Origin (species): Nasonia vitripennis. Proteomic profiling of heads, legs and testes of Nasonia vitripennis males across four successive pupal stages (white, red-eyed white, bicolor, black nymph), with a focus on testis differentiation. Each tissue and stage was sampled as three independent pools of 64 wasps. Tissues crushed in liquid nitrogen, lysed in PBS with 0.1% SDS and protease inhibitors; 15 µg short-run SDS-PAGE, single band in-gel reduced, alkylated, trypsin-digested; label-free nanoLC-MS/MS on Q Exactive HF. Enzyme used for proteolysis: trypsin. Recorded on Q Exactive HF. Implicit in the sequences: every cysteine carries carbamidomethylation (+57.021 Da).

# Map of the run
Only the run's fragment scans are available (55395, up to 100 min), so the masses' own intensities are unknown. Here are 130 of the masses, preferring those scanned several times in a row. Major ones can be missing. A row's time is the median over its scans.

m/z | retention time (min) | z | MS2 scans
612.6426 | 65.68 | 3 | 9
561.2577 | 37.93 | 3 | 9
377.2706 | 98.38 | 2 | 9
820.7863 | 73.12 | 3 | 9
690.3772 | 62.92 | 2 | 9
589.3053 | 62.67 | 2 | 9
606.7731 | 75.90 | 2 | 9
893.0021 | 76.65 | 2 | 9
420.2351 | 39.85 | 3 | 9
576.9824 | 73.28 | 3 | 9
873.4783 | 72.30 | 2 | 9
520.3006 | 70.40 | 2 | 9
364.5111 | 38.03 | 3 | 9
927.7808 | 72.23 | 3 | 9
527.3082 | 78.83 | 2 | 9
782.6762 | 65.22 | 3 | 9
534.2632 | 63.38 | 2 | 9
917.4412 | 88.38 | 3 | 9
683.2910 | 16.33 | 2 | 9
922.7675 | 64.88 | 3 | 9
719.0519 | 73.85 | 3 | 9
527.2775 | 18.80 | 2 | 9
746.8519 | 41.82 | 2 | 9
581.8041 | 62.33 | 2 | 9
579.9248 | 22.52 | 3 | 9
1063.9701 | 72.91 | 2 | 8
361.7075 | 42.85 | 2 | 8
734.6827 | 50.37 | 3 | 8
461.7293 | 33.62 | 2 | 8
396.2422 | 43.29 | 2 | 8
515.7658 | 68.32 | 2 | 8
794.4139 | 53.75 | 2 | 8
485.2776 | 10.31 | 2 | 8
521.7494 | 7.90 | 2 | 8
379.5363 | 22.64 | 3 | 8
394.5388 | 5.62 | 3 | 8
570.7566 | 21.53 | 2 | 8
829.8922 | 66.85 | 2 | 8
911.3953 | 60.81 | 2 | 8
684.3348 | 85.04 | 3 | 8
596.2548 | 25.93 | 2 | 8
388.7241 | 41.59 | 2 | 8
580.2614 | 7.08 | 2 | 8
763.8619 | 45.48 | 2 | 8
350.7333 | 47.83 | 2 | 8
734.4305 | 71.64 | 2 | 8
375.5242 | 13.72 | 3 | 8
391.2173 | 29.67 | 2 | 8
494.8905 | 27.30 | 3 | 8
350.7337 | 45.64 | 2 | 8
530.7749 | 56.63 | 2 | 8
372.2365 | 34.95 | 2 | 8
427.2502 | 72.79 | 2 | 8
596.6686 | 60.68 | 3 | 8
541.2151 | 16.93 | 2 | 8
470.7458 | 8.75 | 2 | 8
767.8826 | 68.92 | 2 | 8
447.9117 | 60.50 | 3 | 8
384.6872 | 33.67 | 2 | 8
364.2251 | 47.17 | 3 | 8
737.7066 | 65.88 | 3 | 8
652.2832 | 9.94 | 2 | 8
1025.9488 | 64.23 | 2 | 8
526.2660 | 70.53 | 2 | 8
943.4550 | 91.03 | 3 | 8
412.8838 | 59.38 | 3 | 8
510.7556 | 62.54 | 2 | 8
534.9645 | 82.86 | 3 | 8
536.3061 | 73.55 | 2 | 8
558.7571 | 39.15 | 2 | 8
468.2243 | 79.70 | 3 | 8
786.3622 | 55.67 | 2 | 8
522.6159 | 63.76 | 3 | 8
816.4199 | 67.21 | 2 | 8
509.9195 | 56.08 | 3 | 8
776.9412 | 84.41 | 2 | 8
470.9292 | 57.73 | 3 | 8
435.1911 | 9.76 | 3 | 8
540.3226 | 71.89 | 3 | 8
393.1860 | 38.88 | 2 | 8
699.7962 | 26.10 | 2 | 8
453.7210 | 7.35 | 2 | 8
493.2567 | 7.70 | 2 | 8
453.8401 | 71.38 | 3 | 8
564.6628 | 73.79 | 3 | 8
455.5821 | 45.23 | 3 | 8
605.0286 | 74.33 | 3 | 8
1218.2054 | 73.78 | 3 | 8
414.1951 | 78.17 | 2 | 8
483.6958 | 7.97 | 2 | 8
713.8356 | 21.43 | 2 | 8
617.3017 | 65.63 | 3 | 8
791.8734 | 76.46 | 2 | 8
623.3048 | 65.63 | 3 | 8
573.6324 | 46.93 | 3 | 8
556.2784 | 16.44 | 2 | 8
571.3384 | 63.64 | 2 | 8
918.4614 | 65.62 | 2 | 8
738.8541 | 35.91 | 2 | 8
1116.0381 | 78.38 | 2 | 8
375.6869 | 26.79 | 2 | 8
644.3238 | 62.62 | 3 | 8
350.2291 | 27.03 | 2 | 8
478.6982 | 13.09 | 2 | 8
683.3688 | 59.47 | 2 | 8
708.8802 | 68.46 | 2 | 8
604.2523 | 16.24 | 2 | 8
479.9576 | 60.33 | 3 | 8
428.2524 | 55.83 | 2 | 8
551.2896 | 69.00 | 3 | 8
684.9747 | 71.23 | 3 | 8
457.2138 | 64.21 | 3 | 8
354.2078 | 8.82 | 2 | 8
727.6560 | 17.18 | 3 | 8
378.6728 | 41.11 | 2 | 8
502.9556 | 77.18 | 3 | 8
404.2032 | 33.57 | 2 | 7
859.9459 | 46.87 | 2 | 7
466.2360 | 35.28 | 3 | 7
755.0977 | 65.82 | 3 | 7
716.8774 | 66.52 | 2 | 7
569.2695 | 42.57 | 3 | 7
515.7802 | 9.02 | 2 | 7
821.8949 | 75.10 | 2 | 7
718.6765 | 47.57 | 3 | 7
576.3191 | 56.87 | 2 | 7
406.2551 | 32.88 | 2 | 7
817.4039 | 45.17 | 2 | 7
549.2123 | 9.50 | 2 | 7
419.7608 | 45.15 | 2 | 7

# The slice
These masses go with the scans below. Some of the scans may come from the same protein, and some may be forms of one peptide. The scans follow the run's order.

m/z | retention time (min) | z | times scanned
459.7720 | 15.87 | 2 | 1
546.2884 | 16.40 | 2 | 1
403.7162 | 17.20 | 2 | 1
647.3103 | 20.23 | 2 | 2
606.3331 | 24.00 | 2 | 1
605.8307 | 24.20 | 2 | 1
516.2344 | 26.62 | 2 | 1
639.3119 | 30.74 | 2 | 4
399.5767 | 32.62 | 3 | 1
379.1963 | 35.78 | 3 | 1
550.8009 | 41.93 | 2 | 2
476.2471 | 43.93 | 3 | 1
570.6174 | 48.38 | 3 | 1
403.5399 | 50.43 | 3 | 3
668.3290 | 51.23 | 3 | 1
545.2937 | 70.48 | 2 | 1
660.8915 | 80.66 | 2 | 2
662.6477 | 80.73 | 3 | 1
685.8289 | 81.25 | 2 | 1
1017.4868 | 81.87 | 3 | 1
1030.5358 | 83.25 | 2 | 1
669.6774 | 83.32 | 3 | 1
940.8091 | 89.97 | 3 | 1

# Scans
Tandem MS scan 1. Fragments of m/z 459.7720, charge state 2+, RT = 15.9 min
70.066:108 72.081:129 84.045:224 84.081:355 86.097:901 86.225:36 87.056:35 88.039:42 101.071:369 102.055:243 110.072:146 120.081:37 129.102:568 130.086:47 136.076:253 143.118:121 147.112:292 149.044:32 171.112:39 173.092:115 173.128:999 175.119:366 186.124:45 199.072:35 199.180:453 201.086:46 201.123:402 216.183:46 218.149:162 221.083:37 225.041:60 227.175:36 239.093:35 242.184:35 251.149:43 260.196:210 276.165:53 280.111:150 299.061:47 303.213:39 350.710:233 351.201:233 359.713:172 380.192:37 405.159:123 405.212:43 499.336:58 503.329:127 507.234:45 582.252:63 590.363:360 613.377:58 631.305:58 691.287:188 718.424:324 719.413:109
Interpretation: SLQSSLKR
Chance of being right: 0.95
Next best: none close
From: Aminopeptidase N (A0A7M7QIJ2)
What each peak is: 173.128 is a2, 86.097 is imm(L/I), 201.123 is b2, 101.071 is imm(Q), 175.119 is y1, 590.363 is y5, 84.081 is imm(K-NH3), 718.424 is y6, 350.710 is y6-H2O++, 351.201 is y6-NH3++, 84.045 is imm(Q-NH3), 359.713 is y6++, 503.329 is y4, 303.213 is y2, 242.184 is internal LK

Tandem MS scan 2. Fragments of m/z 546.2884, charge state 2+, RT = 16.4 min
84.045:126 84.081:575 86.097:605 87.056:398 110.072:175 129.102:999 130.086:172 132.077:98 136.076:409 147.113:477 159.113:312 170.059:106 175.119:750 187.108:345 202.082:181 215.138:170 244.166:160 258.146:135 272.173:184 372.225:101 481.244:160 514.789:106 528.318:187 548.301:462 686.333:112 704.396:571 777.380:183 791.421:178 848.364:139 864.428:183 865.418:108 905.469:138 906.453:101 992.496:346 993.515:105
Interpretation: VSNSGVSSNIK
Chance of being right: 0.99
Next best: none close
From: Aminopeptidase N (A0A7M7QIJ2)
What each peak is: 129.102 is y1-H2O, 86.097 is imm(L/I), 84.081 is imm(K-NH3), 704.396 is y7, 147.113 is y1, 548.301 is y5, 87.056 is imm(N), 992.496 is y10, 187.108 is b2, 159.113 is a2, 791.421 is y8, 130.086 is y1-NH3, 905.469 is y9

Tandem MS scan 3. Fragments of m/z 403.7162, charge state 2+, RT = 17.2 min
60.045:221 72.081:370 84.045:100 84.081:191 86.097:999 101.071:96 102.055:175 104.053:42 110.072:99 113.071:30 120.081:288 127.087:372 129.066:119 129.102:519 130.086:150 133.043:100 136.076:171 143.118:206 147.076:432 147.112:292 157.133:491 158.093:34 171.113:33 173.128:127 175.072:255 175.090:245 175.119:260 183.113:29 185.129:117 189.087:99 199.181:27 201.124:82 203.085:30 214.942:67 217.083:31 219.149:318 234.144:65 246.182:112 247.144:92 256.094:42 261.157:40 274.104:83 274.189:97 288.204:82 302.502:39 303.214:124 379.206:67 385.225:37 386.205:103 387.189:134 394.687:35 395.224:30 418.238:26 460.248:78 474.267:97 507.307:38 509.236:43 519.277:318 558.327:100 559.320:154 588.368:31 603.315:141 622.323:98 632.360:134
Interpretation: SSIDSAVK
Chance of being right: 0.55
Next best: none close
From: Aminopeptidase N (A0A7M7QIJ2), if the peptide is right
What each peak is: 86.097 is imm(L/I), 129.102 is y1-H2O, 147.076 is a2, 72.081 is imm(V), 519.277 is y5, 147.112 is y1, 175.072 is b2, 60.045 is a1, 84.081 is imm(K-NH3), 130.086 is y1-NH3, 387.189 is internal IDSA, 632.360 is y6, 246.182 is y2, 274.104 is internal DSA, 256.094 is internal DSA-H2O

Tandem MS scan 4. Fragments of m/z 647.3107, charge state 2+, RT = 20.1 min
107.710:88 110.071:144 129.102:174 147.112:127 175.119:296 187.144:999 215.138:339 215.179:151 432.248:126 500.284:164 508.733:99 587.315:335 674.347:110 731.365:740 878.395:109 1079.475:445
Interpretation: TLSNM[Oxidation]GSSPVER
Chance of being right: 0.99
Next best: none close
From: Aminopeptidase N (A0A7M7QIJ2)
What each peak is: 187.144 is a2, 731.365 is y7, 1079.475 is y10, 215.138 is b2, 587.315 is y5, 175.119 is y1, 500.284 is y4, 674.347 is y6, 878.395 is y8

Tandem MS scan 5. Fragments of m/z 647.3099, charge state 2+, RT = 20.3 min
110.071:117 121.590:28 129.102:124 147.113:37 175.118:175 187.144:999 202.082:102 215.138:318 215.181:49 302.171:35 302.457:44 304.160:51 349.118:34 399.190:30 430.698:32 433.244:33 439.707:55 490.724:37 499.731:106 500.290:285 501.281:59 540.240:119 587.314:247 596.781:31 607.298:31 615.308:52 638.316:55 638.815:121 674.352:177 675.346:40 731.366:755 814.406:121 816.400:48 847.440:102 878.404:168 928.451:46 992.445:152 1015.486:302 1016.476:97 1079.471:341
The same precursor as scan 4 and at about the same time. The peaks in common include that scan's b2, y1, y4, y5, y6, y7, y8 and y10.
Interpretation: TLSNM[Oxidation]GSSPVER
Chance of being right: 0.99
Next best: none close
From: Aminopeptidase N (A0A7M7QIJ2)
What each peak is: 187.144 is a2, 731.366 is y7, 1079.471 is y10, 215.138 is b2, 500.290 is y4, 587.314 is y5, 674.352 is y6, 175.118 is y1, 878.404 is y8, 992.445 is y9, 814.406 is y8-CH4SO, 540.240 is y10++, 202.082 is internal SN, 439.707 is y8++, 615.308 is prec-CH4SO++, 304.160 is y2, 928.451 is y9-CH4SO, 302.171 is b3, 349.118 is internal SNM[Oxidation], 430.698 is y8-H2O++, 596.781 is y11++, 399.190 is b4-NH3

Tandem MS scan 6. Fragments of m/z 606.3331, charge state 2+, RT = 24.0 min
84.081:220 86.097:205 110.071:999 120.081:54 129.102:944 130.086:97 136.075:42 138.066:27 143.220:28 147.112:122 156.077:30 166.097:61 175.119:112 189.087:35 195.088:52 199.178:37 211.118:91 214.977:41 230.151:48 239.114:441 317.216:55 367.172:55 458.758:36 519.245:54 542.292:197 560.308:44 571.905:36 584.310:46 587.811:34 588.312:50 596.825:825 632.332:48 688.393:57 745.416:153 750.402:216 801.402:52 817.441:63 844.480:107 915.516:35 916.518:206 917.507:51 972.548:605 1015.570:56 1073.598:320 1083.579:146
Interpretation: HTGAVLLSQER isolated at M+1
Chance of being right: 0.99
Next best: none close
From: Aminopeptidase N (A0A7M7QIJ2)
What each peak is: 110.071 is imm(H), 596.825 is prec-H2O++, 972.548 is y9, 239.114 is b2, 1073.598 is y10, 916.518 is y8 iso1, 86.097 is imm(L/I), 745.416 is y6, 175.119 is y1, 844.480 is y7, 211.118 is a2, 367.172 is b4, 519.245 is y4, 632.332 is y5, 915.516 is y8

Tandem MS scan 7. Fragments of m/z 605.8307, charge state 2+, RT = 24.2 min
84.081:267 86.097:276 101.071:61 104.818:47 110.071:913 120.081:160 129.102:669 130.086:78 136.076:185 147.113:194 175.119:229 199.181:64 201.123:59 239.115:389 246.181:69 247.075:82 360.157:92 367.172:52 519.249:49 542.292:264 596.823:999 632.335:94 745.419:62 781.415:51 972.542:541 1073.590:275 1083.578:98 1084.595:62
Interpretation: HTGAVLLSQER
Chance of being right: 0.99
Next best: none close
From: Aminopeptidase N (A0A7M7QIJ2)
What each peak is: 596.823 is prec-H2O++, 110.071 is imm(H), 972.542 is y9, 239.115 is b2, 86.097 is imm(L/I), 1073.590 is y10, 175.119 is y1, 632.335 is y5, 745.419 is y6, 101.071 is imm(Q), 201.123 is internal LS, 367.172 is b4, 519.249 is y4

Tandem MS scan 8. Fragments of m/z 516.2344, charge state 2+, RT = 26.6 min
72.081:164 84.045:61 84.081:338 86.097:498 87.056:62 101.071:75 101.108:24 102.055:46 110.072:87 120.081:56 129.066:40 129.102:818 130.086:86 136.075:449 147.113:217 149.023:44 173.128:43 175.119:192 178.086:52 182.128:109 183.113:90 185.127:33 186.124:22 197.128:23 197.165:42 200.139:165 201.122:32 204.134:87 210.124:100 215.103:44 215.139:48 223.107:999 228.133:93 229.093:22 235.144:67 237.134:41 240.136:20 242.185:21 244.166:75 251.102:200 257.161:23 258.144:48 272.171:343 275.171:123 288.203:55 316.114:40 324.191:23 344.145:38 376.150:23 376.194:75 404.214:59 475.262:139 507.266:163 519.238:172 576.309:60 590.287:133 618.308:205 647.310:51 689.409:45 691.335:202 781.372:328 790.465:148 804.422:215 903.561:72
Interpretation: SYYVDEAGK
Chance of being right: 0.90
Next best: none close
From: Aminopeptidase N (A0A7M7QIJ2)
What each peak is: 223.107 is a2, 129.102 is y1-H2O, 136.075 is imm(Y), 84.081 is imm(K-NH3), 781.372 is y7, 147.113 is y1, 618.308 is y6, 251.102 is b2, 519.238 is y5, 72.081 is imm(V), 275.171 is y3, 204.134 is y2, 130.086 is y1-NH3, 84.045 is imm(E-H2O), 404.214 is y4, 258.144 is y3-NH3, 102.055 is imm(E), 316.114 is internal DEA, 344.145 is internal VDE, 101.108 is imm(K), 257.161 is y3-H2O, 186.124 is y2-H2O
Probably co-isolated: QVLTDVSNR/2 at m/z 516.28, with 175.119 is y1, 228.133 is b2, 376.194 is y3, 475.262 is y4, 590.287 is y5, 691.335 is y6, 804.422 is y7

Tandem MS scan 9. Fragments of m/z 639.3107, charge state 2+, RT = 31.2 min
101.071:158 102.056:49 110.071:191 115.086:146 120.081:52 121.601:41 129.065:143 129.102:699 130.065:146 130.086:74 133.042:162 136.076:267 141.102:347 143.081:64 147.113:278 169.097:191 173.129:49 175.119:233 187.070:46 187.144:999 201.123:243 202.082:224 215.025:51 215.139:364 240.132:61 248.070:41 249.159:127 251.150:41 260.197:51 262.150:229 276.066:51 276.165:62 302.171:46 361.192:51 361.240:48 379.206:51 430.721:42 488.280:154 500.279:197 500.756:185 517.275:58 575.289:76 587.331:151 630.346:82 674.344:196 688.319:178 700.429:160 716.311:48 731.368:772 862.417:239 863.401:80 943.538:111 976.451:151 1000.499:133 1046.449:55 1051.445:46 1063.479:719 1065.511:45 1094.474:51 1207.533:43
Compared with scan 5, the neutral mass is about 16.00 Da lighter. Recurring here: scan 5's b2, b3, y1, y4, y6 and y7. Shifted by that mass: that scan's y9 to 976.451, y10 to 1063.479.
Interpretation: TLSNMGSSPVER
Chance of being right: 0.99
Next best: none close
From: Aminopeptidase N (A0A7M7QIJ2)
What each peak is: 187.144 is a2, 731.368 is y7, 1063.479 is y10, 215.139 is b2, 175.119 is y1, 500.279 is y4, 674.344 is y6, 976.451 is y9, 1046.449 is y10-NH3, 102.056 is imm(E), 302.171 is b3

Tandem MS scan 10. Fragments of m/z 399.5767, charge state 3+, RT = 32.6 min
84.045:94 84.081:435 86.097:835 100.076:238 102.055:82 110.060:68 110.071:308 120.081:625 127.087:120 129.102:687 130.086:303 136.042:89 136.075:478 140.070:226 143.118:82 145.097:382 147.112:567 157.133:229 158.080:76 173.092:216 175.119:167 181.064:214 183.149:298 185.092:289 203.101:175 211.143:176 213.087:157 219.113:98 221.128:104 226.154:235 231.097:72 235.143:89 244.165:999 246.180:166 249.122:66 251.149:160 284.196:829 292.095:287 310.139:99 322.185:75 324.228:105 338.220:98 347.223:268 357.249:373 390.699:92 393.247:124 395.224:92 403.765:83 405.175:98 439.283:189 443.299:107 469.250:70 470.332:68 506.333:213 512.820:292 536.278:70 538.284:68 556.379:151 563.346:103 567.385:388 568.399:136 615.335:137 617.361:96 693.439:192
Interpretation: ATFAIHIAKPK
Chance of being right: 0.99
Next best: none close
From: Aminopeptidase N (A0A7M7QIJ2)
What each peak is: 244.165 is y2, 86.097 is imm(L/I), 129.102 is y1-H2O, 120.081 is imm(F), 147.112 is y1, 84.081 is imm(K-NH3), 145.097 is a2, 110.071 is imm(H), 130.086 is y1-NH3, 512.820 is y9++, 347.223 is y6++, 226.154 is y2-H2O, 173.092 is b2, 693.439 is y6, 439.283 is y8++, 556.379 is y5, 443.299 is y4, 563.346 is y10++, 403.765 is y7++, 322.185 is internal AIH

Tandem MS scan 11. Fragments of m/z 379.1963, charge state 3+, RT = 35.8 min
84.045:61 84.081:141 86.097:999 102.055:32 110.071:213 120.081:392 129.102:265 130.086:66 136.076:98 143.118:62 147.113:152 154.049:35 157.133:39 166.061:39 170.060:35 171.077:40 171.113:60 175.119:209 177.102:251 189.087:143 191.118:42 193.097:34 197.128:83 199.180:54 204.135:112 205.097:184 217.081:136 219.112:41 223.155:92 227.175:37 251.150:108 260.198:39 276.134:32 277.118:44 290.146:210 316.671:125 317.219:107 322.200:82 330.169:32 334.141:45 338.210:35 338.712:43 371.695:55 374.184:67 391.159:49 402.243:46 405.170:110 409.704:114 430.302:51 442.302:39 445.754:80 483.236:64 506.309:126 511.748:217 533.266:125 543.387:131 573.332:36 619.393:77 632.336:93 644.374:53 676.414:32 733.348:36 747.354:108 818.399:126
Interpretation: LGFADVKDDR
Chance of being right: 0.99
Next best: none close
From: Aminopeptidase N (A0A7M7QIJ2)
What each peak is: 86.097 is imm(L/I), 120.081 is imm(F), 177.102 is internal GF-CO, 511.748 is y9++, 290.146 is y2, 175.119 is y1, 205.097 is internal GF, 84.081 is imm(K-NH3), 818.399 is y7, 533.266 is y4, 316.671 is y5++, 409.704 is y7++, 405.170 is y3, 632.336 is y5, 374.184 is y6++, 483.236 is y8++, 143.118 is a2, 171.113 is b2, 391.159 is internal GFAD, 334.141 is internal FAD, 191.118 is internal FA-CO, 219.112 is internal FA, 276.134 is internal GFA

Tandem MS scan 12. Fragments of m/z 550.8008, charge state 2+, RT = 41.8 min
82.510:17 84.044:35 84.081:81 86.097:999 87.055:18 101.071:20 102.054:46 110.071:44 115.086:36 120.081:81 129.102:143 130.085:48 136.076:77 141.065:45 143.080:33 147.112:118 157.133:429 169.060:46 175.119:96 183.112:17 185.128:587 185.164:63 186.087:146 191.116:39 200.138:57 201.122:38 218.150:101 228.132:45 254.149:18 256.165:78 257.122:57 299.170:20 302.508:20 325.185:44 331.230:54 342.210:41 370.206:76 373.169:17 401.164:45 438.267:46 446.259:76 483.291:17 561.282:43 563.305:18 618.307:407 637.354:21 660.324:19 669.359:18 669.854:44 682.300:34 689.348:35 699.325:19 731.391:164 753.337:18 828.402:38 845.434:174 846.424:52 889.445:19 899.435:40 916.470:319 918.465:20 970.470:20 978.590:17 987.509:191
Interpretation: IAANLGDDIAK
Chance of being right: 0.99
Next best: none close
From: Aminopeptidase N (A0A7M7QIJ2)
What each peak is: 86.097 is imm(L/I), 185.128 is b2, 157.133 is a2, 618.307 is y6, 916.470 is y9, 987.509 is y10, 845.434 is y8, 731.391 is y7, 186.087 is internal AN, 129.102 is y1-H2O, 147.112 is y1, 218.150 is y2, 84.081 is imm(K-NH3), 256.165 is b3, 370.206 is b4, 446.259 is y4, 200.138 is y2-H2O, 257.122 is internal AAN, 331.230 is y3, 130.085 is y1-NH3, 401.164 is internal LGDD, 228.132 is internal NL, 561.282 is y5, 342.210 is a4, 201.122 is y2-NH3, 828.402 is y8-NH3, 115.086 is internal AA-CO, 143.080 is internal AA, 299.170 is internal ANL, 753.337 is b8-NH3, 87.055 is imm(N), 483.291 is b5

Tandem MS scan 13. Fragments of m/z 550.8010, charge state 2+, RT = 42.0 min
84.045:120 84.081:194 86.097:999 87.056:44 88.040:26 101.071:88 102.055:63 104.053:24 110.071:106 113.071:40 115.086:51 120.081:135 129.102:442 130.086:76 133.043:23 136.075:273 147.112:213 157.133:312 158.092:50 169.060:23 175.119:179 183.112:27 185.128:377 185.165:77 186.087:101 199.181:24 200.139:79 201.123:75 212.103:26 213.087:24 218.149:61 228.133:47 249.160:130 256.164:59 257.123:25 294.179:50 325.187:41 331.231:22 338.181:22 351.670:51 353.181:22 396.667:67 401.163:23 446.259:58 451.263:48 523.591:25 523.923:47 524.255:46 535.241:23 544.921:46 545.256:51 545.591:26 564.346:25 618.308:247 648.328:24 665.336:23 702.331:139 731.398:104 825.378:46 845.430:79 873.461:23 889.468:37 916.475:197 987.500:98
Same precursor as scan 12 and at about the same time. Recurring here: that scan's y2, y3, y4, y6, y7, y8, y9 and y10.
Interpretation: IAANLGDDIAK
Chance of being right: 0.99
Next best: none close
From: Aminopeptidase N (A0A7M7QIJ2)
What each peak is: 86.097 is imm(L/I), 129.102 is y1-H2O, 185.128 is b2, 157.133 is a2, 618.308 is y6, 147.112 is y1, 916.475 is y9, 84.081 is imm(K-NH3), 731.398 is y7, 186.087 is internal AN, 987.500 is y10, 200.139 is y2-H2O, 845.430 is y8, 130.086 is y1-NH3, 201.123 is y2-NH3, 218.149 is y2, 256.164 is b3, 446.259 is y4, 158.092 is internal AN-CO, 228.133 is internal NL, 87.056 is imm(N), 88.040 is imm(D), 257.123 is internal AAN, 401.163 is internal LGDD, 353.181 is b4-NH3, 331.231 is y3

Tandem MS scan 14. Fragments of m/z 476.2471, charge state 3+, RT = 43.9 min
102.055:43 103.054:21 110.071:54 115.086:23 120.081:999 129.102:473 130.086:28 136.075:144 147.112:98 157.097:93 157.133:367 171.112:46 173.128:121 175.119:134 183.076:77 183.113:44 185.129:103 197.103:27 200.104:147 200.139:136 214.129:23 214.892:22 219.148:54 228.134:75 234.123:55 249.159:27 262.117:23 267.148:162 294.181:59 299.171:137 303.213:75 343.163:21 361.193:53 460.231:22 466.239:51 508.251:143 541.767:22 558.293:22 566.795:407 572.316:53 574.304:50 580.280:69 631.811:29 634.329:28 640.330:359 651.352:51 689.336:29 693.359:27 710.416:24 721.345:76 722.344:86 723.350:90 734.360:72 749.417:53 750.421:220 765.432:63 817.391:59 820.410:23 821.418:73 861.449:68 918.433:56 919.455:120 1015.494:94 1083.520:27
Interpretation: FFGRPEINGAYR
Chance of being right: 0.99
Next best: none close
From: Aminopeptidase N (A0A7M7QIJ2)
What each peak is: 120.081 is imm(F), 566.795 is y10++, 640.330 is y11++, 267.148 is a2, 136.075 is imm(Y), 200.139 is internal IN-CO, 175.119 is y1, 919.455 is y8, 228.134 is internal IN, 734.360 is b6, 580.280 is y5, 466.239 is y4, 102.055 is imm(E), 631.811 is y11-NH3++, 693.359 is y6, 214.129 is internal GR, 460.231 is y8++

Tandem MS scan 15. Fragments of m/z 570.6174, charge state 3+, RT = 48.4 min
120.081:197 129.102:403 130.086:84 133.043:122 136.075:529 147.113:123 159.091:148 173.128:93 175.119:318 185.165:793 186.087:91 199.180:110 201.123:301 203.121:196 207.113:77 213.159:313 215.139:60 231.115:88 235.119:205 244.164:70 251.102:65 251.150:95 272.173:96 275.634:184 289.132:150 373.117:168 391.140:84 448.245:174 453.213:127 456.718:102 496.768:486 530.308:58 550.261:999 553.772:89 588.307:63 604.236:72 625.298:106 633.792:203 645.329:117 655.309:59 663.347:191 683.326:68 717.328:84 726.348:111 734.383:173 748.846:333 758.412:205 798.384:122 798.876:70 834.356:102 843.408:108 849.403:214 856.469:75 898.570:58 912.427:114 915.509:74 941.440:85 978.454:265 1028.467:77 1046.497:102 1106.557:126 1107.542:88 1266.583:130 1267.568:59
Interpretation: ENM[Oxidation]VIDPHLDQLNR
Chance of being right: 0.90
Next best: none close
From: Aminopeptidase N (A0A7M7QIJ2)
What each peak is: 496.768 is y8++, 175.119 is y1, 758.412 is y6, 448.245 is y7++, 373.117 is b3-H2O, 645.329 is y5, 1107.542 is y9, 530.308 is y4
Probably co-isolated: IVMVCKEDALPYDR/3 at m/z 570.28, with 213.159 is b2, 550.261 is y4, 663.347 is y5, 734.383 is y6, 849.403 is y7, 978.454 is y8, 1046.497 is b9, 1266.583 is y10

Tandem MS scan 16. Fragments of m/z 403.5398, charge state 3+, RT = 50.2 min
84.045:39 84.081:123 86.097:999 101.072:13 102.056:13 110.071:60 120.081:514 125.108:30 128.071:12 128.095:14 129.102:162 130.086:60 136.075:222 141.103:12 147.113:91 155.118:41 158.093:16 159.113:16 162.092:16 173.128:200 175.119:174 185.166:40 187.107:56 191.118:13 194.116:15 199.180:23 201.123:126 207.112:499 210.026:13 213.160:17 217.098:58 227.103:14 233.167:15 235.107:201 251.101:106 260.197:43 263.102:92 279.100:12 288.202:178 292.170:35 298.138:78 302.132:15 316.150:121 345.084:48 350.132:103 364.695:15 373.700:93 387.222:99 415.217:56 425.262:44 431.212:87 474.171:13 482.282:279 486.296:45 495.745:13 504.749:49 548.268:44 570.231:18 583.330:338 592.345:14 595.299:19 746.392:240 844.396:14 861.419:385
Interpretation: LSFDYTGHLR
Chance of being right: 0.99
Next best: none close
From: Aminopeptidase N (A0A7M7QIJ2)
What each peak is: 86.097 is imm(L/I), 120.081 is imm(F), 207.112 is internal SF-CO, 861.419 is y7, 583.330 is y5, 482.282 is y4, 746.392 is y6, 136.075 is imm(Y), 235.107 is internal SF, 173.128 is a2, 288.202 is y2, 175.119 is y1, 201.123 is b2, 350.132 is internal SFD, 373.700 is y6++, 263.102 is internal FD, 431.212 is y7++, 110.071 is imm(H), 217.098 is internal SF-H2O, 504.749 is y8++, 425.262 is y3, 548.268 is y9++, 292.170 is y5++, 158.093 is y1-NH3, 364.695 is y6-H2O++, 844.396 is y7-NH3, 495.745 is y8-H2O++

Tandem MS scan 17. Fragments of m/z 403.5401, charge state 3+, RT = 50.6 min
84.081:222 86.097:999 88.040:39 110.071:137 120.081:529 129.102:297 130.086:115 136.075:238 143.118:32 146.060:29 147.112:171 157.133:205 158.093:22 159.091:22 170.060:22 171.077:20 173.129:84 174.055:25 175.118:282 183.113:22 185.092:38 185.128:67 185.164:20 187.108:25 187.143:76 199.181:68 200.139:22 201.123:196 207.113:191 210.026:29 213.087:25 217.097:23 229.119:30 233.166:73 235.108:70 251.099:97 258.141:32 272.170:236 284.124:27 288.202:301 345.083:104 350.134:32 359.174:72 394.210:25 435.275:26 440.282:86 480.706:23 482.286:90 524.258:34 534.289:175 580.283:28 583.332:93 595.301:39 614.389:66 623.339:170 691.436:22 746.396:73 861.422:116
The same precursor as scan 16 and at about the same time. Recurring here: that scan's b2, y1, y2, y4, y5, y6 and y7.
Interpretation: LSFDYTGHLR
Chance of being right: 0.99
Next best: none close
From: Aminopeptidase N (A0A7M7QIJ2)
What each peak is: 86.097 is imm(L/I), 120.081 is imm(F), 288.202 is y2, 175.118 is y1, 136.075 is imm(Y), 201.123 is b2, 207.113 is internal SF-CO, 110.071 is imm(H), 861.422 is y7, 583.332 is y5, 482.286 is y4, 173.129 is a2, 746.396 is y6, 235.108 is internal SF, 88.040 is imm(D), 350.134 is internal SFD, 217.097 is internal SF-H2O, 158.093 is y1-NH3, 183.113 is b2-H2O

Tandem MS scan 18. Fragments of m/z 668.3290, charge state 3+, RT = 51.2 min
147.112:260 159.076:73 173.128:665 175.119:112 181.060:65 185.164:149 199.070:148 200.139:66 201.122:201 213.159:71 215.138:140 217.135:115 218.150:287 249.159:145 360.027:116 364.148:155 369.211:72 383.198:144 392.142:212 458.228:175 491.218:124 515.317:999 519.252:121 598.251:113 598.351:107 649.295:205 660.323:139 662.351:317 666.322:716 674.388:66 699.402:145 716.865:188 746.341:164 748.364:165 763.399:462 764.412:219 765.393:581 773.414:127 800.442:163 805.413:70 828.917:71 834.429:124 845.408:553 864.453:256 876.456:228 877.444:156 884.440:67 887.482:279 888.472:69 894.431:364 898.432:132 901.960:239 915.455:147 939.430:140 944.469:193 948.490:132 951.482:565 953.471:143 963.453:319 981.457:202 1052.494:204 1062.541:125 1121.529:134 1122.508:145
Interpretation: KFENFVESASTTM[Oxidation]PSIAK
Chance of being right: 0.99
Next best: none close
From: Aminopeptidase N (A0A7M7QIJ2)
What each peak is: 515.317 is y5, 666.322 is b5, 765.393 is b6, 951.482 is y9, 763.399 is y7, 894.431 is b7, 963.453 is b8-H2O, 662.351 is y6, 218.150 is y2, 887.482 is y9-CH4SO, 147.112 is y1, 864.453 is y8, 649.295 is b5-NH3, 1052.494 is b9, 981.457 is b8, 201.122 is y2-NH3, 748.364 is b6-NH3, 800.442 is y8-CH4SO, 699.402 is y7-CH4SO, 249.159 is y5-H2O++, 1122.508 is b10-NH3, 383.198 is b6++, 953.471 is a8, 660.323 is y13-H2O++, 1121.529 is b10-H2O, 519.252 is b4, 598.351 is y6-CH4SO, 159.076 is internal SA, 369.211 is internal PSIA, 200.139 is y2-H2O

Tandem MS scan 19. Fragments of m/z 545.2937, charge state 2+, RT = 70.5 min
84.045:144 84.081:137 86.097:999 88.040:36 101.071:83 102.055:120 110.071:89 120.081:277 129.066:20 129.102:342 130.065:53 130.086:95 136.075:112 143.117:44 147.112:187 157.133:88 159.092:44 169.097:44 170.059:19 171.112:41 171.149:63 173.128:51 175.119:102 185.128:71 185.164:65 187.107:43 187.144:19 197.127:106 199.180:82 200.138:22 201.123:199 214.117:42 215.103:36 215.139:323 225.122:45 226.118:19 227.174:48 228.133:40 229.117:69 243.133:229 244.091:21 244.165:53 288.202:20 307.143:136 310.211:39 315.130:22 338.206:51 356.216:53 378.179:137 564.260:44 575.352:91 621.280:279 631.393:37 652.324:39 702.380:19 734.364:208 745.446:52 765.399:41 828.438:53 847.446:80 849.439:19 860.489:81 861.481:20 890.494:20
Interpretation: ELILGWACK
Chance of being right: 0.99
Next best: none close
From: Aminopeptidase N (A0A7M7QIJ2)
What each peak is: 86.097 is imm(L/I), 129.102 is y1-H2O, 215.139 is a2, 621.280 is y5, 243.133 is b2, 734.364 is y6, 147.112 is y1, 84.045 is imm(E-H2O), 84.081 is imm(K-NH3), 378.179 is y3, 307.143 is y2, 102.055 is a1, 130.086 is y1-NH3, 199.180 is internal LI-CO, 847.446 is y7, 356.216 is b3, 338.206 is b3-H2O, 227.174 is internal LI, 225.122 is b2-H2O, 564.260 is y4, 143.117 is internal LG-CO, 159.092 is imm(W), 171.112 is internal LG

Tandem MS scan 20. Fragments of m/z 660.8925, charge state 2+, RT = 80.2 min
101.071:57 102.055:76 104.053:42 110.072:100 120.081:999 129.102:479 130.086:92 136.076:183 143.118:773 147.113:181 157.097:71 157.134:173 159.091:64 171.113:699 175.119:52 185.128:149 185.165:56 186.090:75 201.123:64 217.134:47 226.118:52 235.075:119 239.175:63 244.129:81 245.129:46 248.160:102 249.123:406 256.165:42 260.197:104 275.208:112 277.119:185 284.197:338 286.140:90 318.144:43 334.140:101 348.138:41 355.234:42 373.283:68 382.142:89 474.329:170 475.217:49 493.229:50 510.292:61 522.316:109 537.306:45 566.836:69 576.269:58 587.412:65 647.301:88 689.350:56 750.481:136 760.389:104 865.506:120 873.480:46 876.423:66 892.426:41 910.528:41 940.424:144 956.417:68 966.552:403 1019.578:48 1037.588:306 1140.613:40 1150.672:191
Interpretation: AVLATDYITILK
Chance of being right: 0.99
Next best: none close
From: Aminopeptidase N (A0A7M7QIJ2)
What each peak is: 143.118 is a2, 171.113 is b2, 129.102 is y1-H2O, 966.552 is y8, 284.197 is b3, 1037.588 is y9, 1150.672 is y10, 136.076 is imm(Y), 147.113 is y1, 157.134 is internal LA-CO, 474.329 is y4, 185.128 is internal LA, 750.481 is y6, 865.506 is y7, 260.197 is y2, 130.086 is y1-NH3, 566.836 is y10-H2O++, 373.283 is y3, 587.412 is y5, 510.292 is y9-H2O++, 493.229 is internal TDYI, 1019.578 is y9-H2O, 355.234 is b4

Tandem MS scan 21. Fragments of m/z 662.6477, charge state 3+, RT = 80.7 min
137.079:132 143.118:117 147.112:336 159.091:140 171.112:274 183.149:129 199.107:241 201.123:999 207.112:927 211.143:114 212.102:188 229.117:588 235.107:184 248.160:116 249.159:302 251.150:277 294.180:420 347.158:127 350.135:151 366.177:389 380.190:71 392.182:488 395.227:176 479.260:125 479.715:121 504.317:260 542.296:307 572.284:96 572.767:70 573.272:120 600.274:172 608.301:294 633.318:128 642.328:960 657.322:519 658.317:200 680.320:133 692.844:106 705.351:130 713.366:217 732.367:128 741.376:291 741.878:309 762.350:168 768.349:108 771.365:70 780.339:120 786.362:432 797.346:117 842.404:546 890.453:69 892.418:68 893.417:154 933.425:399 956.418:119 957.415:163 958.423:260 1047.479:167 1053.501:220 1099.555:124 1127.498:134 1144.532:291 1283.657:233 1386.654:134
Interpretation: AYDIHLEPNFEDFTFK
Chance of being right: 0.99
Next best: none close
From: Aminopeptidase N (A0A7M7QIJ2)
What each peak is: 207.112 is a2, 842.404 is b7, 657.322 is y5, 392.182 is internal YDI, 786.362 is y6, 294.180 is y2, 933.425 is y7, 366.177 is internal DIH, 147.112 is y1, 542.296 is y4, 1144.532 is y9, 1053.501 is b9, 713.366 is b6, 235.107 is b2, 395.227 is y3, 600.274 is b5, 762.350 is y12++, 1047.479 is y8, 350.135 is b3, 1127.498 is y9-NH3, 1386.654 is y11, 479.260 is internal DIHL, 768.349 is y6-H2O, 572.284 is a5, 380.190 is internal HLE, 572.767 is y9++

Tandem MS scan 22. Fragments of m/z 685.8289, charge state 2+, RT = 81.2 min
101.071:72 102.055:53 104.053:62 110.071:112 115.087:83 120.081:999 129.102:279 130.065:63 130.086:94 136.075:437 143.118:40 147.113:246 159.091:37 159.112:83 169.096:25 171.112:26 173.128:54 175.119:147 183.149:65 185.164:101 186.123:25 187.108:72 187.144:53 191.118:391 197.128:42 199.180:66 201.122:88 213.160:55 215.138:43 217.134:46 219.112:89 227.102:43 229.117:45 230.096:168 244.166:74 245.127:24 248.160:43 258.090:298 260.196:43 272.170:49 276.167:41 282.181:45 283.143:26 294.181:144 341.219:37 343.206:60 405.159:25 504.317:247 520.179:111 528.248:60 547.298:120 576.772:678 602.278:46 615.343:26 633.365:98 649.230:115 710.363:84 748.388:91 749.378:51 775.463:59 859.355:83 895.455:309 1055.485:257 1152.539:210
Interpretation: AFPCFDEPLFK
Chance of being right: 0.99
Next best: none close
From: Aminopeptidase N (A0A7M7QIJ2)
What each peak is: 120.081 is imm(F), 576.772 is y9++, 191.118 is a2, 895.455 is y7, 258.090 is internal PC, 129.102 is y1-H2O, 1055.485 is y8, 504.317 is y4, 147.113 is y1, 1152.539 is y9, 230.096 is internal PC-CO, 294.181 is y2, 649.230 is internal PCFDE, 633.365 is y5, 130.086 is y1-NH3, 748.388 is y6, 219.112 is b2, 528.248 is y8++, 102.055 is imm(E), 217.134 is internal FP-CO, 227.102 is internal EP, 615.343 is y5-H2O, 405.159 is internal FPC, 245.127 is internal FP

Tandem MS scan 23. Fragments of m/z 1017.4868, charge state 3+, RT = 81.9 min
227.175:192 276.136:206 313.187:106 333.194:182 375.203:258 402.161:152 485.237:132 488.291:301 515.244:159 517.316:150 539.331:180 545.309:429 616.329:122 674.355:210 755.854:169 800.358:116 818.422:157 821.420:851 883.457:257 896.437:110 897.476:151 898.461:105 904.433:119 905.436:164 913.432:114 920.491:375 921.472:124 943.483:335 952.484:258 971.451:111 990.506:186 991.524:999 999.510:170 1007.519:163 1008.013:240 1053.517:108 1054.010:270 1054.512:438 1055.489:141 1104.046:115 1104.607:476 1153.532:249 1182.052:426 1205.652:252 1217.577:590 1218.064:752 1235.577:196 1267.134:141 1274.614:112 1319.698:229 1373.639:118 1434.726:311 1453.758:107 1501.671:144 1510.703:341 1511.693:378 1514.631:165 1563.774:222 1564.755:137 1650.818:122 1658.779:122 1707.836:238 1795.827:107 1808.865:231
Interpretation: SITSNIAGPVYCTAIEHGTSGDWDALWK isolated at M+1
Chance of being right: 0.90
Next best: none close
From: Aminopeptidase N (A0A7M7QIJ2)
What each peak is: 1217.577 is y22++, 1182.052 is y21++, 1153.532 is y20++, 1235.577 is y11, 333.194 is y2, 818.422 is y6, 517.316 is y4, 1501.671 is y13, 1055.489 is y18++, 485.237 is b5-H2O, 616.329 is b6

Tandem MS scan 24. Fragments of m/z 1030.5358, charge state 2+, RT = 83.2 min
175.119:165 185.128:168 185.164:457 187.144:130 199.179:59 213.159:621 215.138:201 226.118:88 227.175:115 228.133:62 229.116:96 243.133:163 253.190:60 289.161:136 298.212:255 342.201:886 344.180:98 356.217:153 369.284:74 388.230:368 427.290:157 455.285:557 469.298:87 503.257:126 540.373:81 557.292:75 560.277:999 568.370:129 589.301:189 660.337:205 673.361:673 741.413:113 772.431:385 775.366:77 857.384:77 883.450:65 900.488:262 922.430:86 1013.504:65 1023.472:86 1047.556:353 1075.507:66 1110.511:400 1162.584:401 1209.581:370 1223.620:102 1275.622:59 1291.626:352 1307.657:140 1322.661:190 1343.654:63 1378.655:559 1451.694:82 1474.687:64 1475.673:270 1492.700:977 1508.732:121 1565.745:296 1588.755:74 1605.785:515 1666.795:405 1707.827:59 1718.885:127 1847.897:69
Interpretation: LVELLNSEDFQVIGDVNR
Chance of being right: 0.99
Next best: none close
From: Aminopeptidase N (A0A7M7QIJ2)
What each peak is: 560.277 is y5, 1492.700 is y13, 342.201 is b3, 673.361 is y6, 213.159 is b2, 1378.655 is y12, 455.285 is b4, 1605.785 is y14, 185.164 is a2, 1162.584 is y10, 772.431 is y7, 388.230 is y3, 1047.556 is y9, 1291.626 is y11, 1475.673 is y13-NH3, 900.488 is y8, 215.138 is internal EL-CO, 175.119 is y1, 243.133 is internal EL, 427.290 is a4, 356.217 is internal ELL, 289.161 is y2, 568.370 is b5, 503.257 is y4, 227.175 is internal LL, 229.116 is internal VE, 540.373 is a5, 1588.755 is y14-NH3, 1847.897 is y16, 1013.504 is b9, 1474.687 is y13-H2O, 228.133 is internal LN, 199.179 is internal LL-CO

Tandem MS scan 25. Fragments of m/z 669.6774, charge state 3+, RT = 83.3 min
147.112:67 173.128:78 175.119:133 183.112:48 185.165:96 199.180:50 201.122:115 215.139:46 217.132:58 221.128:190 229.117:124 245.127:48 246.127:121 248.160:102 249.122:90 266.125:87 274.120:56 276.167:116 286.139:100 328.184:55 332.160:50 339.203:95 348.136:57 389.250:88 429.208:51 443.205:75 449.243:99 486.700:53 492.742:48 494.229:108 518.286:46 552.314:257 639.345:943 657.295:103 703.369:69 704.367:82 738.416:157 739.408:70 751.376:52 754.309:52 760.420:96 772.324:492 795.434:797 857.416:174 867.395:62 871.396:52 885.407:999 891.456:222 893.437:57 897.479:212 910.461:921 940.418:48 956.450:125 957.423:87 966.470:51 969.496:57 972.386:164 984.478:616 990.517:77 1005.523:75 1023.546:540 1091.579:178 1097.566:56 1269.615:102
Interpretation: AGHLDYDLVLDGVSYLTR
Chance of being right: 0.99
Next best: none close
From: Aminopeptidase N (A0A7M7QIJ2)
What each peak is: 885.407 is b8, 639.345 is y5, 910.461 is y8, 795.434 is y7, 984.478 is b9, 1023.546 is y9, 772.324 is b7, 552.314 is y4, 857.416 is a8, 738.416 is y6, 175.119 is y1, 229.117 is internal LD, 276.167 is y2, 201.122 is internal LD-CO, 657.295 is b6, 1269.615 is b12, 286.139 is internal LDG, 389.250 is y3, 266.125 is b3, 443.205 is b8++, 867.395 is b8-H2O, 893.437 is y8-NH3, 1097.566 is b10, 328.184 is internal DLV, 754.309 is b7-H2O, 966.470 is b9-H2O, 492.742 is b9++, 215.139 is internal LT

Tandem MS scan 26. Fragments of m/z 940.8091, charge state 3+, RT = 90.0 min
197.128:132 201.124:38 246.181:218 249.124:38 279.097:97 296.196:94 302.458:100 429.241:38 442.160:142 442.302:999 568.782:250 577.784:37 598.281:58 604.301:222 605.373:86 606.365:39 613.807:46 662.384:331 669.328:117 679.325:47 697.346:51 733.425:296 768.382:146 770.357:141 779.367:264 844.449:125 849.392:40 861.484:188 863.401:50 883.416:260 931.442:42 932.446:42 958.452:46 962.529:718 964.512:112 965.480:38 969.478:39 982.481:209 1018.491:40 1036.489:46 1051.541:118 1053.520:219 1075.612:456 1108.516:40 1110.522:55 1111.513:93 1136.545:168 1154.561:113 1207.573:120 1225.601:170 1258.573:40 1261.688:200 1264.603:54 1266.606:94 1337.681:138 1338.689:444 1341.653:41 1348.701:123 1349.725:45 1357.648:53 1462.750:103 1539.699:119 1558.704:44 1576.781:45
Interpretation: APSGNLEVDVATAMNSWITQAGYPVVK isolated at M+2
Chance of being right: 0.98
Next best: none close
From: Aminopeptidase N (A0A7M7QIJ2)
What each peak is: 442.302 is y4, 962.529 is y9, 1075.612 is y10, 662.384 is y6, 733.425 is y7, 883.416 is b9, 1053.520 is b11, 246.181 is y2, 982.481 is b10, 1261.688 is y11, 861.484 is y8, 1225.601 is b13, 1136.545 is b12-H2O, 768.382 is b8, 197.128 is internal PV, 844.449 is y8-NH3, 1348.701 is y12, 1207.573 is b13-H2O, 1539.699 is b16-H2O, 669.328 is b7, 1154.561 is b12, 1462.750 is y13, 296.196 is internal PVV, 605.373 is y5, 598.281 is internal PSGNLE, 1036.489 is b11-NH3, 1576.781 is y14-NH3

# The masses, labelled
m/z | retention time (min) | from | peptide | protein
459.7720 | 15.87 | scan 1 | SLQSSLKR | Aminopeptidase N (A0A7M7QIJ2)
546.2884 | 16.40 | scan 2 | VSNSGVSSNIK | Aminopeptidase N (A0A7M7QIJ2)
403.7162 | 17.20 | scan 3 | SSIDSAVK (uncertain) | Aminopeptidase N (A0A7M7QIJ2), if the peptide is right
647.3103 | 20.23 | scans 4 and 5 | TLSNM[Oxidation]GSSPVER | Aminopeptidase N (A0A7M7QIJ2)
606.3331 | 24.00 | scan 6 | HTGAVLLSQER isolated at M+1 | Aminopeptidase N (A0A7M7QIJ2)
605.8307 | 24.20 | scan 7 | HTGAVLLSQER | Aminopeptidase N (A0A7M7QIJ2)
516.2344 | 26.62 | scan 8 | SYYVDEAGK | Aminopeptidase N (A0A7M7QIJ2)
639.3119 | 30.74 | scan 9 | TLSNMGSSPVER | Aminopeptidase N (A0A7M7QIJ2)
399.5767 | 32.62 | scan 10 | ATFAIHIAKPK | Aminopeptidase N (A0A7M7QIJ2)
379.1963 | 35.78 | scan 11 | LGFADVKDDR | Aminopeptidase N (A0A7M7QIJ2)
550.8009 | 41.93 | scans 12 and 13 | IAANLGDDIAK | Aminopeptidase N (A0A7M7QIJ2)
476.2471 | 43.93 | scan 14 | FFGRPEINGAYR | Aminopeptidase N (A0A7M7QIJ2)
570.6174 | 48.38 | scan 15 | ENM[Oxidation]VIDPHLDQLNR | Aminopeptidase N (A0A7M7QIJ2)
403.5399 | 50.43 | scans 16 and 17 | LSFDYTGHLR | Aminopeptidase N (A0A7M7QIJ2)
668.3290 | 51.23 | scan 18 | KFENFVESASTTM[Oxidation]PSIAK | Aminopeptidase N (A0A7M7QIJ2)
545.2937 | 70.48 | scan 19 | ELILGWACK | Aminopeptidase N (A0A7M7QIJ2)
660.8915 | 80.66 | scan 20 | AVLATDYITILK | Aminopeptidase N (A0A7M7QIJ2)
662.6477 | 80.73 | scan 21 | AYDIHLEPNFEDFTFK | Aminopeptidase N (A0A7M7QIJ2)
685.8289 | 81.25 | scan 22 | AFPCFDEPLFK | Aminopeptidase N (A0A7M7QIJ2)
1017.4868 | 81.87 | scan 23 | SITSNIAGPVYCTAIEHGTSGDWDALWK isolated at M+1 | Aminopeptidase N (A0A7M7QIJ2)
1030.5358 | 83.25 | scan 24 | LVELLNSEDFQVIGDVNR | Aminopeptidase N (A0A7M7QIJ2)
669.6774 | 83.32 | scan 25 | AGHLDYDLVLDGVSYLTR | Aminopeptidase N (A0A7M7QIJ2)
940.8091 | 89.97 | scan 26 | APSGNLEVDVATAMNSWITQAGYPVVK isolated at M+2 | Aminopeptidase N (A0A7M7QIJ2)

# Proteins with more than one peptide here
- Scans 1, 2, 4, 5, 6, 7, 8, 9, 10, 11, 12, 13, 14, 15, 16, 17, 18, 19, 20, 21, 22, 23, 24, 25 and 26: 20 peptides of Aminopeptidase N (A0A7M7QIJ2). These scans cover residues 1497-1514, 1535-1546, 1560-1569, 1712-1722, 1740-1765, 1803-1818, 1882-1891, 1900-1908, 1925-1946, 1950-1961, 2229-2255, 2260-2270, 2346-2363, 2443-2465, 2483-2510, 2515-2526 and 2618-2628 of its 2692 residues. Scan 3 may belong here too.